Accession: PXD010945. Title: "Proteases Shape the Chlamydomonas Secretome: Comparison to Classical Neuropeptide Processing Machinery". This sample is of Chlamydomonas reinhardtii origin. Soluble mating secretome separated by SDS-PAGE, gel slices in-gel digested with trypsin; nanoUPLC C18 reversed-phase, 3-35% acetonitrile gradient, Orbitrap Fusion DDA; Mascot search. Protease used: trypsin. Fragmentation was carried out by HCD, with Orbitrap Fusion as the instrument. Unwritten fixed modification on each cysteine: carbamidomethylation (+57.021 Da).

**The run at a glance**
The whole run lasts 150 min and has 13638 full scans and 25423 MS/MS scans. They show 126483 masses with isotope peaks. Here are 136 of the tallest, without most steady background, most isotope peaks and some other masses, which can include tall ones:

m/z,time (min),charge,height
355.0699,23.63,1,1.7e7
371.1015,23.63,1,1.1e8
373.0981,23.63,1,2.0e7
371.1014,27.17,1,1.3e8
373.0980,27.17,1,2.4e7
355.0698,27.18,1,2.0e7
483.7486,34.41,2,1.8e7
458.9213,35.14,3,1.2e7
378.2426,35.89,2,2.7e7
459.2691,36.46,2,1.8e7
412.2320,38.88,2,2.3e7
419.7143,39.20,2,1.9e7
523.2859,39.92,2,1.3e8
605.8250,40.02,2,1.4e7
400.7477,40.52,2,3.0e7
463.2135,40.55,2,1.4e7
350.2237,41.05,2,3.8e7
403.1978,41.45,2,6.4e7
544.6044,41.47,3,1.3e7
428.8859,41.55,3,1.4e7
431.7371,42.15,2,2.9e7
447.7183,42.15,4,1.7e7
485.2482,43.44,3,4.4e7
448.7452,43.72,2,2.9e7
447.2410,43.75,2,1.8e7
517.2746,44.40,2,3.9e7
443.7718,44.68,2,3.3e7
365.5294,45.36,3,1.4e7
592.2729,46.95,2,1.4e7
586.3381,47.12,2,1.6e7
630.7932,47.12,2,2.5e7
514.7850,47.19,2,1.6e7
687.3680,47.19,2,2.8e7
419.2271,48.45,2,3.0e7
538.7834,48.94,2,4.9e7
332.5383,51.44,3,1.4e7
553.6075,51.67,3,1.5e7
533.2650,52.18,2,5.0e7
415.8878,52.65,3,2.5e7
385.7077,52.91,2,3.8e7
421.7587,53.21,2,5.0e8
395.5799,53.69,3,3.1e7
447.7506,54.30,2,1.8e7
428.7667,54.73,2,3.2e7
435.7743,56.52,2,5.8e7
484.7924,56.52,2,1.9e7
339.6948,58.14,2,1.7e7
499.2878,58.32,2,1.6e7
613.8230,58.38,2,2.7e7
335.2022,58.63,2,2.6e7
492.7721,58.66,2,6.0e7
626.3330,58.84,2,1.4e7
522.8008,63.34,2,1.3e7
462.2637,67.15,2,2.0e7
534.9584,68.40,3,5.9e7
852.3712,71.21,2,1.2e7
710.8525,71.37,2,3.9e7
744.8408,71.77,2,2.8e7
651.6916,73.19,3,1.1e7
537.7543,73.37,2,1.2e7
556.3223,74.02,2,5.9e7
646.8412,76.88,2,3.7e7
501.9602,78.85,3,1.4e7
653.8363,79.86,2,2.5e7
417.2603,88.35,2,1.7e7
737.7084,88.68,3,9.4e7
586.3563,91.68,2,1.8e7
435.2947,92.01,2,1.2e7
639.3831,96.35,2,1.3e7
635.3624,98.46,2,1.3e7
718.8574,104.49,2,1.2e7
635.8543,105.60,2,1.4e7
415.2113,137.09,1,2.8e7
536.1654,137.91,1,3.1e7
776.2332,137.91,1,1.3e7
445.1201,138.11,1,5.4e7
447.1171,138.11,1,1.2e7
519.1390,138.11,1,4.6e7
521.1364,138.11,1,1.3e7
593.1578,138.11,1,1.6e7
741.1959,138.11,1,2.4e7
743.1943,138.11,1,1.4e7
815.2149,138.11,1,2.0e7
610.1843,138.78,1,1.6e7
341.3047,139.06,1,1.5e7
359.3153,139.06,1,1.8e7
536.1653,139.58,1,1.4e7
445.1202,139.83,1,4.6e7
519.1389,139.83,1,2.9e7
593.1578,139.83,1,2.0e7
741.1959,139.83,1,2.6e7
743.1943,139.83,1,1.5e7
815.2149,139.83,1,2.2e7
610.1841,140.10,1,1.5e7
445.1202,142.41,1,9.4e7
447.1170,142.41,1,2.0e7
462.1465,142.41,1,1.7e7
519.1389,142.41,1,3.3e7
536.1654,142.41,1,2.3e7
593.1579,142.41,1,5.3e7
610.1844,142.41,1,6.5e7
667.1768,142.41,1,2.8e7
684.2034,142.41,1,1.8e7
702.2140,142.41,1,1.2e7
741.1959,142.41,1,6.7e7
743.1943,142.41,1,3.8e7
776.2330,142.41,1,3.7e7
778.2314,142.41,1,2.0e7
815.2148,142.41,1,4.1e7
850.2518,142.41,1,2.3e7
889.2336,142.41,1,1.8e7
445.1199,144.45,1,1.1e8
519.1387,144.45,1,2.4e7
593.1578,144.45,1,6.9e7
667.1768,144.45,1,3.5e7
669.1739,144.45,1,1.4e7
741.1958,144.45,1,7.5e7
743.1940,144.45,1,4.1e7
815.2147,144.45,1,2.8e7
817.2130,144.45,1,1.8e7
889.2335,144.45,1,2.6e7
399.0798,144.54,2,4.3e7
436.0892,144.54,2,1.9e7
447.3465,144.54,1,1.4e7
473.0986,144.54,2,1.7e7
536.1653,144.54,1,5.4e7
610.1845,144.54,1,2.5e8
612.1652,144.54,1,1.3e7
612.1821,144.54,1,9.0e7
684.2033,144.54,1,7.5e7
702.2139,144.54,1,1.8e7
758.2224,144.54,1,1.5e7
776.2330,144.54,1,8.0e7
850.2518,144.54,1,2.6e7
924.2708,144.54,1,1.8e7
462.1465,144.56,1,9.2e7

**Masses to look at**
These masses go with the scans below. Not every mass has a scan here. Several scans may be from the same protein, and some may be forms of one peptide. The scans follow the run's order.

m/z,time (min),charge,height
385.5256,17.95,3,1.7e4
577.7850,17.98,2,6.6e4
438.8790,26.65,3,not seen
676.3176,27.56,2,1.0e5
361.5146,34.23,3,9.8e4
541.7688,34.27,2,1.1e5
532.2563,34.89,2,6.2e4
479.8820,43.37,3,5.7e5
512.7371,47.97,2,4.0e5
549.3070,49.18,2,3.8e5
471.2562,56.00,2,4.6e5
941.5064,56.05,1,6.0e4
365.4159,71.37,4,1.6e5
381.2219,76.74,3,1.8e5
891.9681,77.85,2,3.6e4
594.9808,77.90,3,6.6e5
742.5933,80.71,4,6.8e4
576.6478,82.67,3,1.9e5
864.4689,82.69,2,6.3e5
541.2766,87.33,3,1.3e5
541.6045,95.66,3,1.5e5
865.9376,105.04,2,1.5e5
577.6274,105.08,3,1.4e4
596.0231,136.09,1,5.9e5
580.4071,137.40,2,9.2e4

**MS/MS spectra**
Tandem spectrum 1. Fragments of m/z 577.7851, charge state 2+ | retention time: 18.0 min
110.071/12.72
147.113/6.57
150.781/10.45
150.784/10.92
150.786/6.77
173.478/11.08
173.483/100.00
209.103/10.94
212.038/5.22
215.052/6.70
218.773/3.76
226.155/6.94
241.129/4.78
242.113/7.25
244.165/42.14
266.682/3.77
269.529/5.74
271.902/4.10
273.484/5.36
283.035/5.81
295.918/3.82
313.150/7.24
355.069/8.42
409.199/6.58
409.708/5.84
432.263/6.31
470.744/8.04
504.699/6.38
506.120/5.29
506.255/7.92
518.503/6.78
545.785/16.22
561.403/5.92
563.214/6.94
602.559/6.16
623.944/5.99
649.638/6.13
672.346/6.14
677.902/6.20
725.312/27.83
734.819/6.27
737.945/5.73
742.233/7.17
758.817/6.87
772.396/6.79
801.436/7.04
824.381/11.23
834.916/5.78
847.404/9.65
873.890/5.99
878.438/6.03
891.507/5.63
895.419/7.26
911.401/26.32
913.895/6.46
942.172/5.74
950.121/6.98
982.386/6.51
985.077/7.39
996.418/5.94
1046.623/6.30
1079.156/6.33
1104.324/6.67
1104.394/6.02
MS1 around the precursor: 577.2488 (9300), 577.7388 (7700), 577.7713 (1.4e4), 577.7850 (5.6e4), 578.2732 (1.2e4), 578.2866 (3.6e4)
Peptide candidates:
* HAQAM[Oxidation]QLDPK, probability 0.90
Protein: Methyltransferase small domain-containing protein (CHLRE_13g578012v5, A0A2K3D051)
Assigned peaks:
110.071,immonium H
147.113,y1
209.103,b2
226.155,y2-H2O
244.165,y2
409.708,y7^2
545.785,precursor-CH4SO^2
847.404,b8-CH4SO
911.401,b8

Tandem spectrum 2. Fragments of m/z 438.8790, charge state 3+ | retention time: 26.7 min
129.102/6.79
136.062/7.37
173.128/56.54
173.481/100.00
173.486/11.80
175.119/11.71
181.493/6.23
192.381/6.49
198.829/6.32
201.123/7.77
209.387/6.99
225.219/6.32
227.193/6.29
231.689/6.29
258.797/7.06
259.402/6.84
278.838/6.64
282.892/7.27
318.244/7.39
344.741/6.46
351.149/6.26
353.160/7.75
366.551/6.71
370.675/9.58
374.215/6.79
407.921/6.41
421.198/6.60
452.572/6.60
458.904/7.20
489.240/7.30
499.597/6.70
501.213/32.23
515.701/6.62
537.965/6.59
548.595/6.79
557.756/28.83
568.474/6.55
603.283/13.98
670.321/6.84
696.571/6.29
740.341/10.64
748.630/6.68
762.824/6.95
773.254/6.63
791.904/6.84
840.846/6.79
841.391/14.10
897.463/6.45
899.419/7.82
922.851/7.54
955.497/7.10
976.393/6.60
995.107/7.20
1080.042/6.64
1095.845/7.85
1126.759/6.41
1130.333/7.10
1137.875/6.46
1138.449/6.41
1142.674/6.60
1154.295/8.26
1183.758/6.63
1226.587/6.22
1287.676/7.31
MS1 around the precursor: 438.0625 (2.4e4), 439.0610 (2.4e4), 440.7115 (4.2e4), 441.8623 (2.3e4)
Peptide candidates:
* SIICTHNDAQR, probability 0.99
Protein: peptide-methionine (S)-S-oxide reductase (CHLRE_10g464850v5, A8I1K5)
Assigned peaks:
173.128,a2
175.119,y1
201.123,b2
370.675,y6^2
374.215,y3
421.198,y7^2
489.240,y4
501.213,y8^2
557.756,y9^2
603.283,y5
740.341,y6
841.391,y7

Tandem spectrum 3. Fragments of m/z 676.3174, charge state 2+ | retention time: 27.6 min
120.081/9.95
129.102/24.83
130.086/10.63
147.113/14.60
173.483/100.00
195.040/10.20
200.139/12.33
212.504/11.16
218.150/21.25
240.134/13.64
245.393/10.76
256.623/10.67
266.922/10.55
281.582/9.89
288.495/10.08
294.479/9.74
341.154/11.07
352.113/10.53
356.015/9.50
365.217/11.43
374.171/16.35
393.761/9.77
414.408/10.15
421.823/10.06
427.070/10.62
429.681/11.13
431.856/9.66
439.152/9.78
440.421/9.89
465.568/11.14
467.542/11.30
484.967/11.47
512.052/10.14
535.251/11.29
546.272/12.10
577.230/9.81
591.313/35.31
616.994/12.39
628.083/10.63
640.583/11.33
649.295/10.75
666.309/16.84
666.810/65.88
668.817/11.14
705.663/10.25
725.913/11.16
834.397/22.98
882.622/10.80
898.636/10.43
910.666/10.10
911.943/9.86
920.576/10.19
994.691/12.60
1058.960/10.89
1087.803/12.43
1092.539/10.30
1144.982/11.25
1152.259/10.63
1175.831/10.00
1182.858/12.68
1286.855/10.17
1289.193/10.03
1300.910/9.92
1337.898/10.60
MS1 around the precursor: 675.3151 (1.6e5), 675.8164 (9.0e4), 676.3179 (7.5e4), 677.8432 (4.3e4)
Peptide candidates: no peptide assigned

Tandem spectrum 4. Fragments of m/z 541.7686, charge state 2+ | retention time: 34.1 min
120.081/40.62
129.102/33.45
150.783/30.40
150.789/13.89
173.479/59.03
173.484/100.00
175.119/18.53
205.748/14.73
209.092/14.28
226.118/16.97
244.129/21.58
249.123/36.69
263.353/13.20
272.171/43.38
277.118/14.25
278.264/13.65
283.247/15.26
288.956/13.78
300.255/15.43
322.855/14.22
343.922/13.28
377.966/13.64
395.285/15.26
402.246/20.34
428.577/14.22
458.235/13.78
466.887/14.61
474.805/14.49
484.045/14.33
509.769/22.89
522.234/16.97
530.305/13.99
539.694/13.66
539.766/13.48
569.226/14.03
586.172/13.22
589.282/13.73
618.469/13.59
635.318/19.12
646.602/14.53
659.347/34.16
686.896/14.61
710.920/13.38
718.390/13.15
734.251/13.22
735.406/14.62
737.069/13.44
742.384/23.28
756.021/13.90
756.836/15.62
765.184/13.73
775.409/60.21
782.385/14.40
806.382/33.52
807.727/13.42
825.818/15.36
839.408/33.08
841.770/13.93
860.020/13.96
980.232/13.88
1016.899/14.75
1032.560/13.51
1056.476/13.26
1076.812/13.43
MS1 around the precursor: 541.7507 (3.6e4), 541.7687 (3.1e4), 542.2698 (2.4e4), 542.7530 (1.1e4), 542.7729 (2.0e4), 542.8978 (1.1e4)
Peptide candidates:
* DKGFIAEM[Oxidation]R, probability 0.90
Protein: heme oxygenase (biliverdin-producing) (CHLRE_10g423500v5, A0A2K3D9D4)
Assigned peaks:
120.081,immonium F
175.119,y1
226.118,b2-H2O
244.129,b2
458.235,y4-CH4SO
509.769,precursor-CH4SO^2
522.234,y4
635.318,y5
718.390,y6-CH4SO
775.409,y7-CH4SO
782.385,y6
839.408,y7
Probable second peptide in the scan: FEM[Oxidation]EQNLR (2+), giving b2 277.118, y3 402.246, y4 530.305, y5 659.347, y6 806.382

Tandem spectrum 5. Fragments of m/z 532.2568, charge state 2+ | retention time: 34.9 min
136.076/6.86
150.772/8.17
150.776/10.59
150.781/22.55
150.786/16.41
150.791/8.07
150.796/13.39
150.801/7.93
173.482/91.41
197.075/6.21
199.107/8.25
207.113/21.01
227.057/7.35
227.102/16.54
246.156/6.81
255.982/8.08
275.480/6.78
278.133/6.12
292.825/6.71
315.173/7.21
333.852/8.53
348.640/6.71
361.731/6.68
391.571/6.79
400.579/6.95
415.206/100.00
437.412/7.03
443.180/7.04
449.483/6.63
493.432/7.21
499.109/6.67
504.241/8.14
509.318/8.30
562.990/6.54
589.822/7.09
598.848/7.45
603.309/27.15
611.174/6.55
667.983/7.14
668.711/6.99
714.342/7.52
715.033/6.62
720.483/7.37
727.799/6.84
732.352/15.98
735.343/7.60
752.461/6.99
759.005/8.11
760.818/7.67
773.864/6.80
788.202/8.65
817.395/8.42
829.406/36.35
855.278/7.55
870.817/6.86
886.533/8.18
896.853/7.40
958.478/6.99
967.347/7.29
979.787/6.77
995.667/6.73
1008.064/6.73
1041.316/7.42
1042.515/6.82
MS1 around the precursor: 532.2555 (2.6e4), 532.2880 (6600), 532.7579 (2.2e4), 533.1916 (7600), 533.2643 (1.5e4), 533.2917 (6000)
Peptide candidates:
* YAPEVEEAR, probability 0.99
Protein: Phosducin domain-containing protein (CHLRE_06g291900v5, A0A2K3DQB1)
Assigned peaks:
136.076,immonium Y
207.113,a2
246.156,y2
415.206,y7^2
504.241,y4
603.309,y5
714.342,y6-H2O
732.352,y6
829.406,y7

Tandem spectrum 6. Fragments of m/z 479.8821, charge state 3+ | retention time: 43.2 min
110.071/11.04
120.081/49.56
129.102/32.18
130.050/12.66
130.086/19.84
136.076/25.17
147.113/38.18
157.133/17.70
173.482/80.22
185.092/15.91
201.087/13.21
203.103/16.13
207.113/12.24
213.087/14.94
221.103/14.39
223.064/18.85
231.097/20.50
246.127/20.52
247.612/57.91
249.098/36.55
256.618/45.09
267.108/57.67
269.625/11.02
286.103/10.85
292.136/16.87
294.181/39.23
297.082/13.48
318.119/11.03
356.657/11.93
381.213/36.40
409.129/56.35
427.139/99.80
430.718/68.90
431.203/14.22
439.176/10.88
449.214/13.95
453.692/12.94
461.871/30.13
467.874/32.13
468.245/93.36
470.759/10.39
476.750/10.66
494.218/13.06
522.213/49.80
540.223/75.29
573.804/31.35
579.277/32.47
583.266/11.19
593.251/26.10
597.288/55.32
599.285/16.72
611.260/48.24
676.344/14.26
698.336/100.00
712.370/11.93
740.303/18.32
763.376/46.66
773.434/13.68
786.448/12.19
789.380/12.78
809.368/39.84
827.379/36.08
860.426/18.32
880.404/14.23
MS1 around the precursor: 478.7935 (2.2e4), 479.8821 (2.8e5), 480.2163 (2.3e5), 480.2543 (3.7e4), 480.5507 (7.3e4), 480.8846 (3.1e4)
Peptide candidates:
* EHCLAETESSFK, probability 0.99
Protein: heme oxygenase (biliverdin-producing) (CHLRE_10g423500v5, A0A2K3D9D4)
Assigned peaks:
110.071,immonium H
120.081,immonium F
129.102,y1-H2O
130.086,y1-NH3
147.113,y1
201.087,AE internal
203.103,ET-CO internal
213.087,ET-H2O internal
231.097,ET internal
249.098,b2-H2O
267.108,b2
294.181,y2
381.213,y3
409.129,b3-H2O
427.139,b3
468.245,y4
522.213,b4-H2O
540.223,b4
579.277,y5-H2O
583.266,a5
593.251,b5-H2O
597.288,y5
611.260,b5
698.336,y6
740.303,b6
809.368,y7-H2O
827.379,y7
880.404,y8-H2O

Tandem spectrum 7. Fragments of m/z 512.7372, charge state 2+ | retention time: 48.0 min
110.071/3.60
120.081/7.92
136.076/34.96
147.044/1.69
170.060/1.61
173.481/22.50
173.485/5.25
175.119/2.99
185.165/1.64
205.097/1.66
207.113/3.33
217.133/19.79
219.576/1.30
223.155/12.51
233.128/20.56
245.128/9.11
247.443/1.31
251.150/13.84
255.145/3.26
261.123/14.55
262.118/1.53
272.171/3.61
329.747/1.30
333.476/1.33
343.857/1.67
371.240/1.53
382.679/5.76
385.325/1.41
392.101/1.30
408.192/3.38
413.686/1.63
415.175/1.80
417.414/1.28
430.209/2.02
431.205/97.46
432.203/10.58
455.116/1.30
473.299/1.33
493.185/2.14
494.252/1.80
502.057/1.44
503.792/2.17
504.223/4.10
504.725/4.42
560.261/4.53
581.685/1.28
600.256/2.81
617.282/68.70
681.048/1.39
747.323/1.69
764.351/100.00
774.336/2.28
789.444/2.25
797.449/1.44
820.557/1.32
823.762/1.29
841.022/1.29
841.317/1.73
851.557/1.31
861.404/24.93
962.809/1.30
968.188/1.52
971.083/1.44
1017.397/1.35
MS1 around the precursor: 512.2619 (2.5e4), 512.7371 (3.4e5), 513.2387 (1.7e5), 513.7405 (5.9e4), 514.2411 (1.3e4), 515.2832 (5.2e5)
Peptide candidates:
* YPFGQCPR, probability 0.99
Protein: glutathione transferase (CHLRE_17g742300v5, A0A2K3CRU8)
Assigned peaks:
120.081,immonium F
136.076,immonium Y
175.119,y1
205.097,FG internal
217.133,PF-CO internal
233.128,a2
245.128,PF internal
255.145,y2-NH3
261.123,b2
272.171,y2
382.679,y6^2
408.192,b3
415.175,y3-NH3
430.209,PFGQ internal
431.205,y7^2
432.203,y3
493.185,FGQC internal
504.223,precursor-NH3^2
504.725,precursor-NH3^2 isotope
560.261,y4
600.256,y5-NH3
617.282,y5
747.323,y6-NH3
764.351,y6
861.404,y7

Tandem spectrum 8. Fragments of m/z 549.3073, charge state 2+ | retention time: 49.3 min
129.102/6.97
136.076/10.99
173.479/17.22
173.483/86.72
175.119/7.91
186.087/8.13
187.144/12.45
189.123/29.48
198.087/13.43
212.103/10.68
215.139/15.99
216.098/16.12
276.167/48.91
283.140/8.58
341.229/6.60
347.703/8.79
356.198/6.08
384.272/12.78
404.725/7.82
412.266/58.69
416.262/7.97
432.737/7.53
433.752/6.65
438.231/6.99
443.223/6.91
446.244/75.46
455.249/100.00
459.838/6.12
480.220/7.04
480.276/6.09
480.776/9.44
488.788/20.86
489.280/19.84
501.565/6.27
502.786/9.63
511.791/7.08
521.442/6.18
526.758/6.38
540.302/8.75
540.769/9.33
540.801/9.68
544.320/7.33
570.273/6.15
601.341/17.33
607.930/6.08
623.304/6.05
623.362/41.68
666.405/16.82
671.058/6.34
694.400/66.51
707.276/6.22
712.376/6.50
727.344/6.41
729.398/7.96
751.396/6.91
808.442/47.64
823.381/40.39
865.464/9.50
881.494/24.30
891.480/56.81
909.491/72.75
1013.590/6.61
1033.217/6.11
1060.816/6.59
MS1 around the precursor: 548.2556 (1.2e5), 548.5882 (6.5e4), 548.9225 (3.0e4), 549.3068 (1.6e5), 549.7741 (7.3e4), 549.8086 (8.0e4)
Peptide candidates:
* RLAAPNANTLG, probability 0.99
Protein: glutathione transferase (CHLRE_17g742300v5, A0A2K3CRU8)
Assigned peaks:
186.087,NA internal
187.144,TL-CO internal
189.123,y2
198.087,NT-H2O internal
212.103,PN internal
215.139,TL internal
216.098,NT internal
283.140,APN internal
341.229,b3
347.703,b7^2
384.272,a4
404.725,b8^2
412.266,b4
446.244,b9-H2O^2
455.249,b9^2
502.786,b10-H2O^2
511.791,b10^2
540.302,precursor-H2O^2
540.801,precursor-H2O^2 isotope
623.362,b6
666.405,a7
694.400,b7
808.442,b8
881.494,a9
891.480,b9-H2O
909.491,b9

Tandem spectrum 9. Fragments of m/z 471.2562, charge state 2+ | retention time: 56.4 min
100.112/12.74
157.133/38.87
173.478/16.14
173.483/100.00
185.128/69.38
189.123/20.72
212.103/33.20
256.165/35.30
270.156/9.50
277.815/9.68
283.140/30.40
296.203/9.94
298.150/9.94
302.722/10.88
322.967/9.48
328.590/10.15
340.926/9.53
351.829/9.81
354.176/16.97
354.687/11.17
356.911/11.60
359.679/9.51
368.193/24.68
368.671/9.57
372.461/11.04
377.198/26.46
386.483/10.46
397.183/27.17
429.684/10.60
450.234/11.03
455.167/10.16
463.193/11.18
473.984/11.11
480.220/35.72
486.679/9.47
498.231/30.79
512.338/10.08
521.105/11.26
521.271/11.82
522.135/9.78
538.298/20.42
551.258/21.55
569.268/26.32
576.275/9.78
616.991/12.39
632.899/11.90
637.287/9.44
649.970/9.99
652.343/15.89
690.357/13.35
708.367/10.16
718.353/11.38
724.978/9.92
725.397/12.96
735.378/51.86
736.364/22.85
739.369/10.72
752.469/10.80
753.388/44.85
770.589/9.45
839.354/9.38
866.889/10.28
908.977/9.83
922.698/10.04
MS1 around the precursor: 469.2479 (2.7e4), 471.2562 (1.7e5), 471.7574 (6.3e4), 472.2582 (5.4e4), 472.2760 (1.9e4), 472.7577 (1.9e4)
Compared with scan 8, this peptide measures about 156.10 Da lighter. Shared peaks include scan 8's y2. Moved by the same mass: scan 8's b3 to 185.128 (b2 here), b4 to 256.165 (b3 here), b7 to 538.298 (b6 here), b8 to 652.343 (b7 here), b9 to 753.388 (b8 here).
Peptide candidates:
* LAAPNANTLG, probability 0.99
Protein: glutathione transferase (CHLRE_17g742300v5, A0A2K3CRU8)
Assigned peaks:
157.133,a2
185.128,b2
189.123,y2
256.165,b3
283.140,APN internal
354.176,AAPN internal
397.183,PNAN internal
450.234,b5-NH3
498.231,PNANT internal
521.271,b6-NH3
538.298,b6
652.343,b7
725.397,a8
735.378,b8-H2O
736.364,b8-NH3
739.369,y8-H2O
753.388,b8

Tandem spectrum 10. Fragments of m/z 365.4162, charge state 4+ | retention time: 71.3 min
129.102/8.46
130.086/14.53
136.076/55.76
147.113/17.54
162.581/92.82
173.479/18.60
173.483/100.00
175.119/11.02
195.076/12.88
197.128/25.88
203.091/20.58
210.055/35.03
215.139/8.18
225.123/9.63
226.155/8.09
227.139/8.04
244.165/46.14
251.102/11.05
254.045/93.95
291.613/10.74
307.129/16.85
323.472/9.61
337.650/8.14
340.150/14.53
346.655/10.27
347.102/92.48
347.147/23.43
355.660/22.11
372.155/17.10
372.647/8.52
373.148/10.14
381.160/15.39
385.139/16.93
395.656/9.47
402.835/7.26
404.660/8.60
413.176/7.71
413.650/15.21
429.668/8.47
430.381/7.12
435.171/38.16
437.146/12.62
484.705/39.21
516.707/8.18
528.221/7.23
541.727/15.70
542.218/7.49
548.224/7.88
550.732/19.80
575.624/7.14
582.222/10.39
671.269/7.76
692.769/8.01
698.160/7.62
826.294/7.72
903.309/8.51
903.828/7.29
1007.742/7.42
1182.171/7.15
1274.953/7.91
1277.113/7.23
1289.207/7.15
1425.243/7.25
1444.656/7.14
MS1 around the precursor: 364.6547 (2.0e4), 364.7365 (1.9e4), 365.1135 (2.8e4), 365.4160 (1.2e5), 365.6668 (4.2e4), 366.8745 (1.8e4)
Peptide candidates: no peptide assigned

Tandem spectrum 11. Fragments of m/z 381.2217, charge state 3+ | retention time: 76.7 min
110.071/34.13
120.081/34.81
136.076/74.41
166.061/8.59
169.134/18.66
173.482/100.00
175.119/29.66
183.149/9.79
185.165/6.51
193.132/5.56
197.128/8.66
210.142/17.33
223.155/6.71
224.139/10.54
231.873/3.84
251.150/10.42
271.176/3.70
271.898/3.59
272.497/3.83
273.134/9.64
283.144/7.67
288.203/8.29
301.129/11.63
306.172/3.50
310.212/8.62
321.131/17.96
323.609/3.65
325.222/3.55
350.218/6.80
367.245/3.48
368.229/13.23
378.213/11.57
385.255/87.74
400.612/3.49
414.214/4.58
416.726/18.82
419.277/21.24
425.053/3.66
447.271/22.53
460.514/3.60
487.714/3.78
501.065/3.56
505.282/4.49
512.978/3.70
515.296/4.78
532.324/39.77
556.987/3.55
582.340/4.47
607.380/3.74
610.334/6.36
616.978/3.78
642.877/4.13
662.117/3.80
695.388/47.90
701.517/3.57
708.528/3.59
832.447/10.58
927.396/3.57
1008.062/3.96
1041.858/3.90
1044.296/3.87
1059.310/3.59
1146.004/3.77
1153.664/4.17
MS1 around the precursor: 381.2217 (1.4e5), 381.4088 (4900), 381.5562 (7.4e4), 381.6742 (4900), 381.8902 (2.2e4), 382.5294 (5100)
Peptide candidates:
* PVIHYFPIR, probability 0.99
Protein: glutathione transferase (CHLRE_17g742300v5, A0A2K3CRU8)
Assigned peaks:
110.071,immonium H
120.081,immonium F
136.076,immonium Y
169.134,a2
175.119,y1
193.132,y3^2
197.128,b2
223.155,IH-CO internal
224.139,b4^2
251.150,IH internal
271.176,y2-NH3
273.134,HY-CO internal
288.203,y2
301.129,HY internal
310.212,b3
350.218,VIH internal
367.245,y3-H2O
368.229,y3-NH3
385.255,y3
414.214,IHY internal
416.726,y6^2
419.277,a4
447.271,b4
515.296,y4-NH3
532.324,y4
582.340,a5
610.334,b5
695.388,y5
832.447,y6

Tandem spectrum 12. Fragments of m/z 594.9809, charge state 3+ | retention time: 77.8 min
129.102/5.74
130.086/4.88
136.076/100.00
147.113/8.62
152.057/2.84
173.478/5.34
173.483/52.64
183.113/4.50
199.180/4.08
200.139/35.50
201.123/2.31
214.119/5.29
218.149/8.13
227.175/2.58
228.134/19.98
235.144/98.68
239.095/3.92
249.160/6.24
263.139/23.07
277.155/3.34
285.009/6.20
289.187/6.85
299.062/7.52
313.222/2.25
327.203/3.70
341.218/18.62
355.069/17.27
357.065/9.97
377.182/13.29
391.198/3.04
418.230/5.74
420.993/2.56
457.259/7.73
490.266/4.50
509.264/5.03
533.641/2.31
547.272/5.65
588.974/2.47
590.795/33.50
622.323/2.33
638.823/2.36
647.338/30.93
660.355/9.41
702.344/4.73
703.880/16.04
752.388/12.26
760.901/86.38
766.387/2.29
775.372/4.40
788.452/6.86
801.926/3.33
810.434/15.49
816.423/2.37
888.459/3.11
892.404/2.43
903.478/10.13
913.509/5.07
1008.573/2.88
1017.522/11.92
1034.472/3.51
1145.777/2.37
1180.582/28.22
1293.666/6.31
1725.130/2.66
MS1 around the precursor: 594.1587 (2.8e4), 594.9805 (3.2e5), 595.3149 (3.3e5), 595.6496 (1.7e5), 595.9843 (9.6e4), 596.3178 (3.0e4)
Peptide candidates:
* YVNLIYNDKLEEAAK, probability 0.99
Protein: glutathione transferase (CHLRE_17g742300v5, A0A2K3CRU8)
Assigned peaks:
129.102,y1-H2O
130.086,y1-NH3
136.076,immonium Y
147.113,y1
199.180,LI-CO internal
200.139,y2-H2O
201.123,y2-NH3
214.119,VN internal
218.149,y2
227.175,LI internal
228.134,NL internal
235.144,a2
249.160,IY-CO internal
263.139,b2
277.155,IY internal
289.187,y3
327.203,VNL internal
341.218,NLI internal
377.182,b3
391.198,IYN internal
418.230,y4
490.266,b4
509.264,y9^2
547.272,y5
588.974,precursor-H2O^3
590.795,y10^2
638.823,y11-NH3^2
647.338,y11^2
660.355,y6
703.880,y12^2
752.388,y13-NH3^2
760.901,y13^2
788.452,y7
801.926,y14-NH3^2
810.434,y14^2
903.478,y8
1017.522,y9
1180.582,y10
1293.666,y11

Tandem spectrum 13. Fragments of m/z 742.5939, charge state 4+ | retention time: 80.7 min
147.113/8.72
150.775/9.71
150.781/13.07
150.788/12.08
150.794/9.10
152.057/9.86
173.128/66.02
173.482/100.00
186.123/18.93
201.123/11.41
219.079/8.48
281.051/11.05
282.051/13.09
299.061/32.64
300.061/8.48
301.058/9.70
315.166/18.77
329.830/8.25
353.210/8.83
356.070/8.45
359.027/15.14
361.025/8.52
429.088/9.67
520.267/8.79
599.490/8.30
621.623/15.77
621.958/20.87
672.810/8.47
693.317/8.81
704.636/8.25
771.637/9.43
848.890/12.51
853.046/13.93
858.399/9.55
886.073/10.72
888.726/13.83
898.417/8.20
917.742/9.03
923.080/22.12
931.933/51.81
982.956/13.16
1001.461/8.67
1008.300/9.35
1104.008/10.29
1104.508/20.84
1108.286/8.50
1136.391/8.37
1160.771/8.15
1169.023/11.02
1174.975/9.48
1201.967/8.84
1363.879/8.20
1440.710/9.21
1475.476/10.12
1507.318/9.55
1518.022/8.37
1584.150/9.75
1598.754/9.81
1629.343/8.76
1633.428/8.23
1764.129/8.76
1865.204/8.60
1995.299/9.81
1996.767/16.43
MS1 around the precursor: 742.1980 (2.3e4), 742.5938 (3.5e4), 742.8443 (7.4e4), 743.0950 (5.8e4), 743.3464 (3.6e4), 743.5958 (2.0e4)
Peptide candidates:
* SINVM[Oxidation]AEGWTPAEKEHCLAETESSFK, probability 0.60
Protein: heme oxygenase (biliverdin-producing) (CHLRE_10g423500v5, A0A2K3D9D4), if the peptide is right
Assigned peaks:
147.113,y1
173.128,a2
201.123,b2
315.166,b3
621.623,y16^3
621.958,y16^3 isotope
898.417,y8
923.080,y24^3
931.933,y16^2
1104.008,y19^2
1104.508,y19^2 isotope

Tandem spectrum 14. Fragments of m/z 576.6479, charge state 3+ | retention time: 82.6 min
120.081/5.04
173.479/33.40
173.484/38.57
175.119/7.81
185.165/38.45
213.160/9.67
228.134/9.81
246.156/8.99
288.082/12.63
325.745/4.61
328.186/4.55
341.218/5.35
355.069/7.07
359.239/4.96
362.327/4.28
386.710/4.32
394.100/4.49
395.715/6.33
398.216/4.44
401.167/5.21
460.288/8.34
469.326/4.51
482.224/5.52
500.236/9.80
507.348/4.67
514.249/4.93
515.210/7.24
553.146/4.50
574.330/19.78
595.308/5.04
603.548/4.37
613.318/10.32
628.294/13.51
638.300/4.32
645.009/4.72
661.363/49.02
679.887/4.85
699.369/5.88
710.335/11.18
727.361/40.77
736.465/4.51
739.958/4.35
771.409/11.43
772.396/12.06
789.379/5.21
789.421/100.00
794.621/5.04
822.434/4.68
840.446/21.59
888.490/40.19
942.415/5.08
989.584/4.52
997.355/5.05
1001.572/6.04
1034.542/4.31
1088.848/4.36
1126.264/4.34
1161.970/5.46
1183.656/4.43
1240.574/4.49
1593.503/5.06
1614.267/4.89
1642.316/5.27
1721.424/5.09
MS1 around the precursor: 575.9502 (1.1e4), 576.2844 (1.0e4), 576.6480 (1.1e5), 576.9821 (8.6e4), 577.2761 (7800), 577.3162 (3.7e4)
Peptide candidates:
* LVDGDLNIVQSNTIAR, probability 0.99
Protein: glutathione transferase (CHLRE_17g742300v5, A0A2K3CRU8)
Assigned peaks:
175.119,y1
185.165,a2
213.160,b2
228.134,LN internal
246.156,y2
288.082,DGD internal
328.186,b3
341.218,LNI internal
359.239,y3
401.167,DGDL internal
460.288,y4
482.224,b5-H2O
500.236,b5
574.330,y5
595.308,b6-H2O
613.318,b6
661.363,y6
699.369,a7
710.335,b7-NH3
727.361,b7
771.409,y7-H2O
772.396,y7-NH3
789.421,y7
822.434,b8-H2O
840.446,b8
888.490,y8
1001.572,y9

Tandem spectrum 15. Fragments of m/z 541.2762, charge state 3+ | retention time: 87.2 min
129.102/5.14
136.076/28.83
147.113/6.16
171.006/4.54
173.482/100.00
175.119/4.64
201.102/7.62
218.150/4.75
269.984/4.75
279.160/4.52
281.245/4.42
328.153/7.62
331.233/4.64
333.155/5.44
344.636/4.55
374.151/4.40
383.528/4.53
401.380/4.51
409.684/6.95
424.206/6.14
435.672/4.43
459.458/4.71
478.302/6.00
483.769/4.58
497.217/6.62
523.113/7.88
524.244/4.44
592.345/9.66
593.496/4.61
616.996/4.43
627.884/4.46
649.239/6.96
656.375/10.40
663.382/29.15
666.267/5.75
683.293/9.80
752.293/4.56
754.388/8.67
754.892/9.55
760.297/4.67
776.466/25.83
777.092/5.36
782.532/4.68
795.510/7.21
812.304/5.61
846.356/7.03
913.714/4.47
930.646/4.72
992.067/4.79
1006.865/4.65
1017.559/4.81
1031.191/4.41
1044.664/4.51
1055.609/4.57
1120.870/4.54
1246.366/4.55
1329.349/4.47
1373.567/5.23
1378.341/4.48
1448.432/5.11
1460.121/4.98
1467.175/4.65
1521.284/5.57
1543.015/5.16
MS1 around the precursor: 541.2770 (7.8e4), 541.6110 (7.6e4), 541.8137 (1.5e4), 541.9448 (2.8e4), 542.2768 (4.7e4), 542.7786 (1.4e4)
Peptide candidates:
* NGGAHM[Oxidation]VYLANFLAK, probability 0.99
Protein: glutathione transferase (CHLRE_17g742300v5, A0A2K3CRU8)
Assigned peaks:
129.102,y1-H2O
136.076,immonium Y
147.113,y1
218.150,y2
331.233,y3
333.155,ANF internal
478.302,y4
592.345,y5
663.382,y6
666.267,b7-NH3
683.293,b7
754.388,y14^2
754.892,y14^2 isotope
776.466,y7
846.356,b8

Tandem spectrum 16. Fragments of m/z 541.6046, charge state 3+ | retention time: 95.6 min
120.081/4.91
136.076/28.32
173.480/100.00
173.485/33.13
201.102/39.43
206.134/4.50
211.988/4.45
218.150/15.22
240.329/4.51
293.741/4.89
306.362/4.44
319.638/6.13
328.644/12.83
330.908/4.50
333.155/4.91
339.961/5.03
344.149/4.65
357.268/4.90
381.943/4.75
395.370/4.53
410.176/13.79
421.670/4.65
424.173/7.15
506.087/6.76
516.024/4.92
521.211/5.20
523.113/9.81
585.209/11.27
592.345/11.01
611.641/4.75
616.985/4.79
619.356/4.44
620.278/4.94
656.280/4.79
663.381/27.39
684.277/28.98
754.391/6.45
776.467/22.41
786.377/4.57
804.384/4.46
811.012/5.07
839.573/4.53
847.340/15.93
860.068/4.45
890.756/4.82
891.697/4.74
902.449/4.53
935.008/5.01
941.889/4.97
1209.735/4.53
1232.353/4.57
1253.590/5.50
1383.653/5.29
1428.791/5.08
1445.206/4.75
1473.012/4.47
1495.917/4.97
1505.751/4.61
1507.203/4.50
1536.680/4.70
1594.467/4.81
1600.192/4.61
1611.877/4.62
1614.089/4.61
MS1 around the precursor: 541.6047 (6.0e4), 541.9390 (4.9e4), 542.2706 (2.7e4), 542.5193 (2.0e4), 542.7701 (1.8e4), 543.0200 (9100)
Relative to scan 15, the neutral mass is about 0.99 Da heavier. The peaks in common include that scan's y2, y5, y6, y7 and y14^2. Shifted by that mass: scan 15's b7 to 684.277, b8 to 847.340.
Peptide candidates:
* N[Deamidated]GGAHM[Oxidation]VYLANFLAK, probability 0.98
Protein: glutathione transferase (CHLRE_17g742300v5, A0A2K3CRU8)
Assigned peaks:
120.081,immonium F
136.076,immonium Y
218.150,y2
333.155,ANF internal
410.176,M[Oxidation]VY internal
424.173,b8^2
521.211,b6-CH4SO
585.209,b6
592.345,y5
620.278,b7-CH4SO
656.280,a7
663.381,y6
684.277,b7
754.391,y14^2
776.467,y7
847.340,b8

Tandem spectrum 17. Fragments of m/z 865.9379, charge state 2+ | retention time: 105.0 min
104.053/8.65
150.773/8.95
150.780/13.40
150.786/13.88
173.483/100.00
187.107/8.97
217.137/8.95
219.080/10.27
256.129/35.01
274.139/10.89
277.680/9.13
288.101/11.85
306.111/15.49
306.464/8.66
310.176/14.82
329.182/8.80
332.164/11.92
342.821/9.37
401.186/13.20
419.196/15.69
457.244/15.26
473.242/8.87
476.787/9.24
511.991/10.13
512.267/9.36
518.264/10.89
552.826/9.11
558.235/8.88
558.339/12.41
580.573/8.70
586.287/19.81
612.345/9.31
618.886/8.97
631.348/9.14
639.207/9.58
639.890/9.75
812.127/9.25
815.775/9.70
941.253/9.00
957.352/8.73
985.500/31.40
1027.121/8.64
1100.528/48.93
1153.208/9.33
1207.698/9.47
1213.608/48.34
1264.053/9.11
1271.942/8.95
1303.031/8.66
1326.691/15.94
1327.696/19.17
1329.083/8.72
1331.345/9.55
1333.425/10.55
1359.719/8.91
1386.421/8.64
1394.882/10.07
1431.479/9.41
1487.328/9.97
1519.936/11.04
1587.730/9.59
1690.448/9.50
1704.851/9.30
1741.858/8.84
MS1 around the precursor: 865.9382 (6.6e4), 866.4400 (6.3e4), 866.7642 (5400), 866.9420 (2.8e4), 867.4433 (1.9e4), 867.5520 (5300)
Peptide candidates:
* VSSMLLDGQTLEFYK, probability 0.99
Protein: heme oxygenase (biliverdin-producing) (CHLRE_10g423500v5, A0A2K3D9D4)
Assigned peaks:
104.053,immonium M
187.107,b2
256.129,b3-H2O
274.139,b3
288.101,SSM-H2O internal
306.111,SSM internal
310.176,y2
332.164,SML internal
419.196,SSML internal
457.244,y3
473.242,MLLD internal
518.264,b5
586.287,y4
631.348,b6
985.500,y8
1100.528,y9
1213.608,y10
1326.691,y11
1327.696,y11 isotope

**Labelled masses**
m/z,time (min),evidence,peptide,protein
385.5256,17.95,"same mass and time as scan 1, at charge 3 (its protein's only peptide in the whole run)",HAQAM[Oxidation]QLDPK,Methyltransferase small domain-containing protein (A0A2K3D051) (rests on one peptide)
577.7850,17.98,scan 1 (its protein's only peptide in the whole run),HAQAM[Oxidation]QLDPK,Methyltransferase small domain-containing protein (A0A2K3D051) (rests on one peptide)
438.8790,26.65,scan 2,SIICTHNDAQR,peptide-methionine (S)-S-oxide reductase (A8I1K5)
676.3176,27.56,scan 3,not assigned,-
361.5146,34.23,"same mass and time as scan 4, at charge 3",DKGFIAEM[Oxidation]R,heme oxygenase (biliverdin-producing) (A0A2K3D9D4)
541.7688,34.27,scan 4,DKGFIAEM[Oxidation]R,heme oxygenase (biliverdin-producing) (A0A2K3D9D4)
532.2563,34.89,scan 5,YAPEVEEAR,Phosducin domain-containing protein (A0A2K3DQB1)
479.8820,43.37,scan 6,EHCLAETESSFK,heme oxygenase (biliverdin-producing) (A0A2K3D9D4)
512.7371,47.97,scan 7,YPFGQCPR,glutathione transferase (A0A2K3CRU8)
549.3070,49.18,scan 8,RLAAPNANTLG,glutathione transferase (A0A2K3CRU8)
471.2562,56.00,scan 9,LAAPNANTLG,glutathione transferase (A0A2K3CRU8)
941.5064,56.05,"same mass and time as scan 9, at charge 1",LAAPNANTLG,glutathione transferase (A0A2K3CRU8)
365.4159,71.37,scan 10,not assigned,-
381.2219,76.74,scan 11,PVIHYFPIR,glutathione transferase (A0A2K3CRU8)
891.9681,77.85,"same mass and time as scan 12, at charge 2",YVNLIYNDKLEEAAK,glutathione transferase (A0A2K3CRU8)
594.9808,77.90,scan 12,YVNLIYNDKLEEAAK,glutathione transferase (A0A2K3CRU8)
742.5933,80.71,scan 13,SINVM[Oxidation]AEGWTPAEKEHCLAETESSFK (uncertain),"heme oxygenase (biliverdin-producing) (A0A2K3D9D4), if the peptide is right"
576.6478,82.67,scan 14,LVDGDLNIVQSNTIAR,glutathione transferase (A0A2K3CRU8)
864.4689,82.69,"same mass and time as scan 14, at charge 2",LVDGDLNIVQSNTIAR,glutathione transferase (A0A2K3CRU8)
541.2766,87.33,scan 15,NGGAHM[Oxidation]VYLANFLAK,glutathione transferase (A0A2K3CRU8)
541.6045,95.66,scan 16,N[Deamidated]GGAHM[Oxidation]VYLANFLAK,glutathione transferase (A0A2K3CRU8)
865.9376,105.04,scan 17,VSSMLLDGQTLEFYK,heme oxygenase (biliverdin-producing) (A0A2K3D9D4)
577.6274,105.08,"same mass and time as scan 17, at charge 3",VSSMLLDGQTLEFYK,heme oxygenase (biliverdin-producing) (A0A2K3D9D4)
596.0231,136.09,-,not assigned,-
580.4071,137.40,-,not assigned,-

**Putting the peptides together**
- Scans 4, 6 and 17: 3 peptides of heme oxygenase (biliverdin-producing) (CHLRE_10g423500v5, A0A2K3D9D4). These scans cover residues 54-62, 197-211 and 240-251 of its 263 residues. Scan 13 may belong here too.
- Scans 7, 8, 9, 11, 12, 14, 15 and 16: 7 peptides of glutathione transferase (CHLRE_17g742300v5, A0A2K3CRU8). These scans cover residues 4-12, 46-69, 102-116, 133-147 and 209-219 of its 219 residues.